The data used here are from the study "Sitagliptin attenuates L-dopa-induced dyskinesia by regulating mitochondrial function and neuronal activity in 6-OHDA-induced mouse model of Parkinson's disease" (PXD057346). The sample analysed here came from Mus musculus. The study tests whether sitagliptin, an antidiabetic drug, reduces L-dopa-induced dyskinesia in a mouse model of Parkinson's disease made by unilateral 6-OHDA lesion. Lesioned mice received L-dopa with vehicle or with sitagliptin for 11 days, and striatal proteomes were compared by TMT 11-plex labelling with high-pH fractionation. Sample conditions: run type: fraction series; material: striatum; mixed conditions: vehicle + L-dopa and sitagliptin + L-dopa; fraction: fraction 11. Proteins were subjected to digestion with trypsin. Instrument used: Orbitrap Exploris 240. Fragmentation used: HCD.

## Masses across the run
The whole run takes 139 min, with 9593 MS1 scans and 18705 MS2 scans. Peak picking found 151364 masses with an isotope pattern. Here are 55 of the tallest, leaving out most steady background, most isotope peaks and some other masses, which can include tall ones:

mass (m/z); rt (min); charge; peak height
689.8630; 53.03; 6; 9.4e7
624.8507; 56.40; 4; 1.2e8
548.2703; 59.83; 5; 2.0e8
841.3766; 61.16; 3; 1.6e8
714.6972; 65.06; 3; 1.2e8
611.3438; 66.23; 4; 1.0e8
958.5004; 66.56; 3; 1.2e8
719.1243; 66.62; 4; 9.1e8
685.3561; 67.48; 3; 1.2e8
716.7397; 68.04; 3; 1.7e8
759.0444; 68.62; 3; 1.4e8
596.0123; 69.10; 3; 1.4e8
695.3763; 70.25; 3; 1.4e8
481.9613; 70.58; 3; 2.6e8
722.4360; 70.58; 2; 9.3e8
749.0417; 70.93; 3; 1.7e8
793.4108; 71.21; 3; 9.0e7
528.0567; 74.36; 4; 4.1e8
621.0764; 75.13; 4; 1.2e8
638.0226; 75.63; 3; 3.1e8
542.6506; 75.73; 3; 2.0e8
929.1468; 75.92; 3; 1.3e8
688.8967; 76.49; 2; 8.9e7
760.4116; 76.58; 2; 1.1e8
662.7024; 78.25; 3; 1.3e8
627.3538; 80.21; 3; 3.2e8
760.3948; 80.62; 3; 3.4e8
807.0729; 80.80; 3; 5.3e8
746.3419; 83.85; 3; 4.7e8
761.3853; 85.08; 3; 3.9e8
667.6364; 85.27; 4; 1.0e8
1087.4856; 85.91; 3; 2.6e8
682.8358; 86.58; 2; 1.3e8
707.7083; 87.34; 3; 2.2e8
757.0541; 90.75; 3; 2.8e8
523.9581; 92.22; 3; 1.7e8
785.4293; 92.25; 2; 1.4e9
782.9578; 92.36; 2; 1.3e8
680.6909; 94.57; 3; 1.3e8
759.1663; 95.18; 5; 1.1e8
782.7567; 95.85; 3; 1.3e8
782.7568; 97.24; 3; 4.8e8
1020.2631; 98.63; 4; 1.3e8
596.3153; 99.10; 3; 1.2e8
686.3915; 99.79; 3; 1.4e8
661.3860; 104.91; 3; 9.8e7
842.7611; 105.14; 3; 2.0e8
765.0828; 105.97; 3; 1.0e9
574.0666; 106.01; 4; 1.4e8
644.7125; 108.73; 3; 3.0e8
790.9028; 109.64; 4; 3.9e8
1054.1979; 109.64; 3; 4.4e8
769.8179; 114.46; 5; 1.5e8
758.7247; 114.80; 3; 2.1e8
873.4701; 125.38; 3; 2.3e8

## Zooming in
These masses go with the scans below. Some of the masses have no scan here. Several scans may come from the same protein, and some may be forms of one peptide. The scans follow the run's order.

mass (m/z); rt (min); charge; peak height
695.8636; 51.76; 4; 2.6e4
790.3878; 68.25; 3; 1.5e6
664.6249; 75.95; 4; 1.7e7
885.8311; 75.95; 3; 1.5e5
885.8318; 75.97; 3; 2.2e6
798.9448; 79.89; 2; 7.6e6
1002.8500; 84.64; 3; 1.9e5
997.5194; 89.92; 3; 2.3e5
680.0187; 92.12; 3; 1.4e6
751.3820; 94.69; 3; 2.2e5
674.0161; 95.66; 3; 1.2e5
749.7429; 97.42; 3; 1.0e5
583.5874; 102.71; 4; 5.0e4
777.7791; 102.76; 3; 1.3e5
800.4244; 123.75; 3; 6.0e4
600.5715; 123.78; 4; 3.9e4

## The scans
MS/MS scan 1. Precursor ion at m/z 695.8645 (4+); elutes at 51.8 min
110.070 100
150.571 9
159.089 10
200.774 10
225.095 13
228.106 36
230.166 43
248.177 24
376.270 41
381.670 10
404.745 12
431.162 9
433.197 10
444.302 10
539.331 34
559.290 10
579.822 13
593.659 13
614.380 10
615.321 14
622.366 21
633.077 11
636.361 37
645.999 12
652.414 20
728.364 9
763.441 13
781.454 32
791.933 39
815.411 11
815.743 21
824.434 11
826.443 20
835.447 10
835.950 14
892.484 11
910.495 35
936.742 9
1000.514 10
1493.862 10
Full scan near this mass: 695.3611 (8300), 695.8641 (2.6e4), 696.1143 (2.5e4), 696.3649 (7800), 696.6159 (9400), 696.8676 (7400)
Proposed sequence: [TMT6plex]-EGAQK[TMT6plex]EGLM[Oxidation]LDSHEELYK[TMT6plex]
ID confidence: 90%
Peak labels:
- y1, 376.270
- y2, 539.331
- y3, 652.414
- y4, 781.454
- y5, 910.495
- b4, 615.321
- b7²⁺, 579.822
- b8²⁺, 636.361
- y4-H2O, 763.441
- y5-H2O, 892.484
- b11-NH3²⁺, 815.411
- int. SH, 225.095
- immonium H, 110.070
- tag ion, 230.166

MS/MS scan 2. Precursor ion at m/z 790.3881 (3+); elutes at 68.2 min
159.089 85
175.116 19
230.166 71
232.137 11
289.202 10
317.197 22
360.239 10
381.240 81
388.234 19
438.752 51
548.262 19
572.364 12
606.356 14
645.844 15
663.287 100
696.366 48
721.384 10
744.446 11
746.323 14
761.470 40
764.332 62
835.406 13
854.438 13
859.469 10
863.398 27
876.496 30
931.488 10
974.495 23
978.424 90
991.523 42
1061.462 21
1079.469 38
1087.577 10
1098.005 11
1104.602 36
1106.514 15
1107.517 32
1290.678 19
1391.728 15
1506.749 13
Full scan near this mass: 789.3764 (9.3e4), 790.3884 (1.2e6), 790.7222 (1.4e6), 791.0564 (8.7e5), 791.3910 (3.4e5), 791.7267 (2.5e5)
Proposed sequence: [TMT6plex]-SAC[Carbamidomethyl]DTVDTWLDDTAK[TMT6plex]GR
ID confidence: 99%
Peak labels:
- y1, 175.116
- y2, 232.137
- y5, 761.470
- y5²⁺, 381.240
- y6, 876.496
- y6²⁺, 438.752
- y7, 991.523
- y8, 1104.602
- y9, 1290.678
- y9²⁺, 645.844
- y10, 1391.728
- y10²⁺, 696.366
- y11, 1506.749
- b1, 317.197
- b2, 388.234
- b3, 548.262
- b4, 663.287
- b5, 764.332
- b6, 863.398
- b7, 978.424
- b8, 1079.469
- y3-NH3, 572.364
- y5-NH3, 744.446
- y6-NH3, 859.469
- y7-NH3, 974.495
- y8-NH3, 1087.577
- b5-H2O, 746.323
- b8-H2O, 1061.462
- a1, 289.202
- a2, 360.239
- a6, 835.406
- immonium W, 159.089
- tag ion, 230.166

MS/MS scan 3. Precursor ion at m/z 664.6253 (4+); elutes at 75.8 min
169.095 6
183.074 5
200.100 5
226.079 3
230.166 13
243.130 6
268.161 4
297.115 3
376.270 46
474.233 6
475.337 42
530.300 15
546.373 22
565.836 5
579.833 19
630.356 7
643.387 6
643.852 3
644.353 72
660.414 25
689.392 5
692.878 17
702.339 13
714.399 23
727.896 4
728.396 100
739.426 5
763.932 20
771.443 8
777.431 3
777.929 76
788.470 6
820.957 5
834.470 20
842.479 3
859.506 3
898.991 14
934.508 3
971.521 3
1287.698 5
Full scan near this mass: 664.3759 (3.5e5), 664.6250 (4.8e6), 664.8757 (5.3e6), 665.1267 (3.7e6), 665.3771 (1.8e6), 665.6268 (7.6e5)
Proposed sequence: [TMT6plex]-EDLDK[TMT6plex]VEPAVIEAQNAVK[TMT6plex]
ID confidence: 99%
Peak labels:
- y1, 376.270
- y2, 475.337
- y3, 546.373
- y4, 660.414
- y5, 788.470
- y6, 859.506
- b2, 474.233
- b4, 702.339
- b5²⁺, 530.300
- b6²⁺, 579.833
- b7, 1287.698
- b7²⁺, 644.353
- b8²⁺, 692.878
- b9²⁺, 728.396
- b10²⁺, 777.929
- b11²⁺, 834.470
- b12²⁺, 898.991
- b13²⁺, 934.508
- y4-NH3, 643.387
- y5-NH3, 771.443
- y6-NH3, 842.479
- y7-NH3, 971.521
- int. PA, 169.095
- int. AQ, 200.100
- int. IE, 243.130
- int. PAV, 268.161
- tag ion, 230.166

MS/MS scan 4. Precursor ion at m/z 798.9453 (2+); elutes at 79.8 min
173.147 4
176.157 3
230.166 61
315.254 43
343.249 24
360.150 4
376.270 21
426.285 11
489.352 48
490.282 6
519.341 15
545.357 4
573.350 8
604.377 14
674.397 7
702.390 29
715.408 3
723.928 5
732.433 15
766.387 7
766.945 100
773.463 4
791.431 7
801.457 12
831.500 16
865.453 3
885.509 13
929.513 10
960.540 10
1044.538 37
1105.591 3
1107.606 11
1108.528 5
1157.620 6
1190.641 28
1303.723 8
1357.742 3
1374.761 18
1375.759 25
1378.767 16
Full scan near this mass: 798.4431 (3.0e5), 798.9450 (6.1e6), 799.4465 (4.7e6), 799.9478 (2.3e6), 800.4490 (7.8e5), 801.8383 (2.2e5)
Proposed sequence: [TMT6plex]-IM[Oxidation]FEVQDLK[TMT6plex]
ID confidence: 99%
Peak labels:
- y1, 376.270
- y2, 489.352
- y3, 604.377
- y4, 732.433
- y5, 831.500
- y6, 960.540
- y7, 1107.606
- b1, 343.249
- b2, 490.282
- b4, 766.387
- b5, 865.453
- b7, 1108.528
- y4-NH3, 715.408
- y8-CH4SO, 1190.641
- b2-CH4SO, 426.285
- b3-CH4SO, 573.350
- b4-CH4SO, 702.390
- b5-CH4SO, 801.457
- b6-CH4SO, 929.513
- b7-CH4SO, 1044.538
- b8-CH4SO, 1157.620
- a1, 315.254
- p-CH4SO²⁺, 766.945
- tag ion, 230.166

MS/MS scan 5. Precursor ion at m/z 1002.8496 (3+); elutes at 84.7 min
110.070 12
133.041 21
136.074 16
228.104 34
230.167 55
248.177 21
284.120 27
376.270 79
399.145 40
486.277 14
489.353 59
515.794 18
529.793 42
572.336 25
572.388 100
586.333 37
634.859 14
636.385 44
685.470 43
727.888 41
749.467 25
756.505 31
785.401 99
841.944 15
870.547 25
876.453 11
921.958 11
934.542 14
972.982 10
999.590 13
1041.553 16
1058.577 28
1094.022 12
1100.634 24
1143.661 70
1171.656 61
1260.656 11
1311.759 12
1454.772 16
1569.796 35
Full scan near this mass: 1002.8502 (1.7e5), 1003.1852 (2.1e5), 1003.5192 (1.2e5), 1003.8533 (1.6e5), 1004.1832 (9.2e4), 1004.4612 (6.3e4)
Proposed sequence: [TMT6plex]-LRWQASSLPADDLC[Carbamidomethyl]TENAIM[Oxidation]LK[TMT6plex]
ID confidence: 99%
Peak labels:
- y1, 376.270
- y2, 489.353
- y3, 636.385
- y4, 749.467
- y6, 934.542
- b6²⁺, 486.277
- b7, 1058.577
- b7²⁺, 529.793
- b8, 1171.656
- b8²⁺, 586.333
- b9²⁺, 634.859
- b11, 1454.772
- b11²⁺, 727.888
- b12, 1569.796
- b12²⁺, 785.401
- b13²⁺, 841.944
- b14²⁺, 921.958
- b17²⁺, 1094.022
- y3-CH4SO, 572.388
- y4-CH4SO, 685.470
- y5-CH4SO, 756.505
- y6-CH4SO, 870.547
- y7-CH4SO, 999.590
- y8-CH4SO, 1100.634
- y9-CH4SO, 1260.656
- b7-NH3, 1041.553
- a8, 1143.661
- int. PAD, 284.120
- int. PADD, 399.145
- immonium C(cam), 133.041
- tag ion, 230.167

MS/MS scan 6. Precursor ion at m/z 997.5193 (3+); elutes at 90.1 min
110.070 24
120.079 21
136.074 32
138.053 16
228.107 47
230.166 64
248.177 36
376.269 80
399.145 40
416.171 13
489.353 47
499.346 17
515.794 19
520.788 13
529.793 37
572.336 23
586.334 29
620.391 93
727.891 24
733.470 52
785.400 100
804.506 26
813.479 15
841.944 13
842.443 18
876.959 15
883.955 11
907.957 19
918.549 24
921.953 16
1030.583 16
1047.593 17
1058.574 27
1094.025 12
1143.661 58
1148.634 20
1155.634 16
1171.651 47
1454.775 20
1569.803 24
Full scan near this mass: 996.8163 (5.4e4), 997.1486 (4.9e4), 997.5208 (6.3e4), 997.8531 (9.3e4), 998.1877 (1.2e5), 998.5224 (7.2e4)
Against scan 5, this peptide measures about 15.99 Da lighter. The peaks in common include that scan's b11²⁺, b12, b12²⁺, b13²⁺, b14²⁺, b17²⁺, y1 and y2. Moved by the same mass: scan 5's y3 to 620.391, y4 to 733.470, y6 to 918.549.
Proposed sequence: [TMT6plex]-LRWQASSLPADDLC[Carbamidomethyl]TENAIMLK[TMT6plex]
ID confidence: 99%
Peak labels:
- y1, 376.269
- y2, 489.353
- y3, 620.391
- y4, 733.470
- y5, 804.506
- y6, 918.549
- y7, 1047.593
- y8, 1148.634
- b2, 499.346
- b4, 813.479
- b7, 1058.574
- b7²⁺, 529.793
- b8, 1171.651
- b8²⁺, 586.334
- b11, 1454.775
- b11²⁺, 727.891
- b12, 1569.803
- b12²⁺, 785.400
- b13²⁺, 841.944
- b14²⁺, 921.953
- b17²⁺, 1094.025
- y7-NH3²⁺, 515.794
- b7-H2O²⁺, 520.788
- a7, 1030.583
- a8, 1143.661
- int. PADD, 399.145
- int. TENA, 416.171
- tag ion, 230.166
- b13²⁺ 13C, 842.443

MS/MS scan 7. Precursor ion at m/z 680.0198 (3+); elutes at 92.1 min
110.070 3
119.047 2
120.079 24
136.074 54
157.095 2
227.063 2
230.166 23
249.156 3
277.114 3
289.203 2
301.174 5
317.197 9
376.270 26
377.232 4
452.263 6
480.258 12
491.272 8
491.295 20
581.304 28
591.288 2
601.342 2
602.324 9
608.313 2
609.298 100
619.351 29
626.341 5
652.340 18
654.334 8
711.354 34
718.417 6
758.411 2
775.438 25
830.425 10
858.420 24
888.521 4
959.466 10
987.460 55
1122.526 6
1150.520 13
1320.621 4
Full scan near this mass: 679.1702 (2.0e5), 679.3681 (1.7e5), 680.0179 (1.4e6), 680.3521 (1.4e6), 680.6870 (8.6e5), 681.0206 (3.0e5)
Proposed sequence: [TMT6plex]-FNYGFEYLGVQDK[TMT6plex]
ID confidence: 99%
Peak labels:
- y1, 376.270
- y2, 491.295
- y3, 619.351
- y4, 718.417
- y5, 775.438
- y6, 888.521
- b1, 377.232
- b2, 491.272
- b3, 654.334
- b4, 711.354
- b5, 858.420
- b6, 987.460
- b7, 1150.520
- b9, 1320.621
- y3-H2O, 601.342
- y3-NH3, 602.324
- y3-H2O²⁺, 301.174
- y5-NH3, 758.411
- a3, 626.341
- a5, 830.425
- a6, 959.466
- a7, 1122.526
- int. GV, 157.095
- int. FE, 277.114
- immonium F, 120.079
- immonium Y, 136.074
- tag ion, 230.166

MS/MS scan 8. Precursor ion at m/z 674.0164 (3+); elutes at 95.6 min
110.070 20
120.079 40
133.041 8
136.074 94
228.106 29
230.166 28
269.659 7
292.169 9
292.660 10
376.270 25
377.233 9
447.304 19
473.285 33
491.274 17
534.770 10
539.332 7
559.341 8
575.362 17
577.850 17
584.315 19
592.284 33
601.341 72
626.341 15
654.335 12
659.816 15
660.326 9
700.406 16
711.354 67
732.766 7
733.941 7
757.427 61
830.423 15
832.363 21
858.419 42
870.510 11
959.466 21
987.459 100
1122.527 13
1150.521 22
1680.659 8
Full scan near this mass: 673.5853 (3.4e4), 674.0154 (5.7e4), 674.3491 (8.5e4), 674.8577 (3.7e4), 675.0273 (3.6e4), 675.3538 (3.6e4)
Relative to scan 7, the neutral mass is about 18.01 Da lighter. The peaks in common include scan 7's b1, b2, b3, b4, b5, b6, b7 and y1. Moved by the same mass: that scan's y2 to 473.285, y3 to 601.341, y4 to 700.406, y5 to 757.427, y6 to 870.510.
Proposed sequence: [TMT6plex]-FNYGFEYLGVQD[Dehydrated]K[TMT6plex]
ID confidence: 90%
Peak labels:
- y1, 376.270
- y2, 473.285
- y3, 601.341
- y4, 700.406
- y5, 757.427
- y6, 870.510
- b1, 377.233
- b2, 491.274
- b3, 654.335
- b4, 711.354
- b5, 858.419
- b6, 987.459
- b7, 1150.521
- y3-NH3, 584.315
- y3-H2O²⁺, 292.169
- y3-NH3²⁺, 292.660
- a3, 626.341
- a5, 830.423
- a6, 959.466
- a7, 1122.527
- immonium F, 120.079
- immonium Y, 136.074
- tag ion, 230.166

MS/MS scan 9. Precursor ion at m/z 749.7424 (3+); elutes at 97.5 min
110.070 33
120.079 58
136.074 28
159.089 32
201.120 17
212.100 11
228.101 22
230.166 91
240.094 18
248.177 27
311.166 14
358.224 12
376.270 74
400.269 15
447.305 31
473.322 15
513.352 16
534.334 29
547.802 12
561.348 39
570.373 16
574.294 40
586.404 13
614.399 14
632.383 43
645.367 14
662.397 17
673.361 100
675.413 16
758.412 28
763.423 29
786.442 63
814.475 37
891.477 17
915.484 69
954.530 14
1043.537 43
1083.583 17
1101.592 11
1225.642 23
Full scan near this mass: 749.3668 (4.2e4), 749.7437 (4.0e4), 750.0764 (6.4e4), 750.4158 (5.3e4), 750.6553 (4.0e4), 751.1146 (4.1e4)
Proposed sequence: [TMT6plex]-QTDVLQ[Deamidated]QLSIQMANAK[TMT6plex]
ID confidence: 98%
Peak labels:
- y1, 376.270
- y2, 447.305
- y3, 561.348
- y4, 632.383
- y5, 763.423
- y6, 891.477
- b1, 358.224
- b3, 574.294
- b4, 673.361
- b5, 786.442
- b6, 915.484
- b7, 1043.537
- b9-H2O, 1225.642
- a4, 645.367
- int. LS, 201.120
- tag ion, 230.166

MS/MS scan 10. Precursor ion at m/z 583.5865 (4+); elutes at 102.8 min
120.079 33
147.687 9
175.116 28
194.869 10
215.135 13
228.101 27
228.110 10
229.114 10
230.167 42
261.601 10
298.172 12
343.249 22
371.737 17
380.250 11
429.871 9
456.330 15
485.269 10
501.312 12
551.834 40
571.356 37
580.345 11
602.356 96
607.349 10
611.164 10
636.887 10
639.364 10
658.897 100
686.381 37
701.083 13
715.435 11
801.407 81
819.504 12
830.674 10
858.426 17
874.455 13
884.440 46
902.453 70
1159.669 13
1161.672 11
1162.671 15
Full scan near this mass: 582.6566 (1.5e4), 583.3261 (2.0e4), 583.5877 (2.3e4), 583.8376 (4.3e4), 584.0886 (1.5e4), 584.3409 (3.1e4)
Proposed sequence: [TMT6plex]-ILDDDTIITTLENLK[TMT6plex]R
ID confidence: 99%
Peak labels:
- y1, 175.116
- y4²⁺, 380.250
- y6²⁺, 501.312
- y7²⁺, 551.834
- y8²⁺, 602.356
- y9²⁺, 658.897
- y10²⁺, 715.435
- b1, 343.249
- b2, 456.330
- b3, 571.356
- b4, 686.381
- b5, 801.407
- b6, 902.453
- y4-NH3²⁺, 371.737
- b6-H2O, 884.440
- a6, 874.455
- int. TI, 215.135
- int. LD, 229.114
- tag ion, 230.167

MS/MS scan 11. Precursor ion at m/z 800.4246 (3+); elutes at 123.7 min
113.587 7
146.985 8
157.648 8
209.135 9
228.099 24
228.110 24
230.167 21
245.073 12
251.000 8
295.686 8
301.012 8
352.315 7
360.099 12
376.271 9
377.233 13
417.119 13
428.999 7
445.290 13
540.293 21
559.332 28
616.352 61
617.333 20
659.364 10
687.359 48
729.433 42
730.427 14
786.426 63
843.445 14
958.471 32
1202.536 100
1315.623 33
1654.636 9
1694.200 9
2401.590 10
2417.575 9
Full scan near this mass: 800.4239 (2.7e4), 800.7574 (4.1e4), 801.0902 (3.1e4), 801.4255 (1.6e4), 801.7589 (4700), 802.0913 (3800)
Proposed sequence: [TMT6plex]-FYFVGDEDLLEIIGNS[Dehydrated]K[TMT6plex]
ID confidence: 90%
Peak labels:
- y1, 376.271
- y2, 445.290
- y3, 559.332
- y4, 616.352
- y5, 729.433
- b1, 377.233
- b2, 540.293
- b3, 687.359
- b4, 786.426
- b5, 843.445
- b6, 958.471
- b8, 1202.536
- b9, 1315.623
- a3, 659.364
- int. DE, 245.073
- int. DED, 360.099
- int. GDED, 417.119
- tag ion, 230.167

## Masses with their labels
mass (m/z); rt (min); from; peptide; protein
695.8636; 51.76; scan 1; [TMT6plex]-EGAQK[TMT6plex]EGLM[Oxidation]LDSHEELYK[TMT6plex]; Dync1h1
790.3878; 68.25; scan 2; [TMT6plex]-SAC[Carbamidomethyl]DTVDTWLDDTAK[TMT6plex]GR; Dync1h1
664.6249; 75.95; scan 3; [TMT6plex]-EDLDK[TMT6plex]VEPAVIEAQNAVK[TMT6plex]; Dync1h1
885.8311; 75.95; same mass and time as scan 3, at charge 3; [TMT6plex]-EDLDK[TMT6plex]VEPAVIEAQNAVK[TMT6plex]; Dync1h1
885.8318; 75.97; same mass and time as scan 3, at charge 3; [TMT6plex]-EDLDK[TMT6plex]VEPAVIEAQNAVK[TMT6plex]; Dync1h1
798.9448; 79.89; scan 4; [TMT6plex]-IM[Oxidation]FEVQDLK[TMT6plex]; Dync1h1
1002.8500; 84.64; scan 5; [TMT6plex]-LRWQASSLPADDLC[Carbamidomethyl]TENAIM[Oxidation]LK[TMT6plex]; Dync1h1
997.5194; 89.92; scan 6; [TMT6plex]-LRWQASSLPADDLC[Carbamidomethyl]TENAIMLK[TMT6plex]; Dync1h1
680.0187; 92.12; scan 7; [TMT6plex]-FNYGFEYLGVQDK[TMT6plex]; Dync1h1
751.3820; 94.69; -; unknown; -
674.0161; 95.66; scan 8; [TMT6plex]-FNYGFEYLGVQD[Dehydrated]K[TMT6plex]; Dync1h1
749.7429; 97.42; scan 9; [TMT6plex]-QTDVLQ[Deamidated]QLSIQMANAK[TMT6plex]; Dync1h1
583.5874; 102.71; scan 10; [TMT6plex]-ILDDDTIITTLENLK[TMT6plex]R; Dync1h1
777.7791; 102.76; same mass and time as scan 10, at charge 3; [TMT6plex]-ILDDDTIITTLENLK[TMT6plex]R; Dync1h1
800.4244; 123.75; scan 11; [TMT6plex]-FYFVGDEDLLEIIGNS[Dehydrated]K[TMT6plex]; Dync1h1
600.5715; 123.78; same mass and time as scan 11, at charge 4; [TMT6plex]-FYFVGDEDLLEIIGNS[Dehydrated]K[TMT6plex]; Dync1h1

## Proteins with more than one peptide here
- Scans 1, 2, 3, 4, 5, 6, 7, 8, 9, 10 and 11: 9 peptides of Cytoplasmic dynein 1 heavy chain 1 (Dync1h1, Q9JHU4). These scans cover residues 1627-1643, 1848-1876, 2339-2347, 3033-3050, 3278-3295, 3558-3579, 3758-3773 and 4212-4228 of its 4644 residues.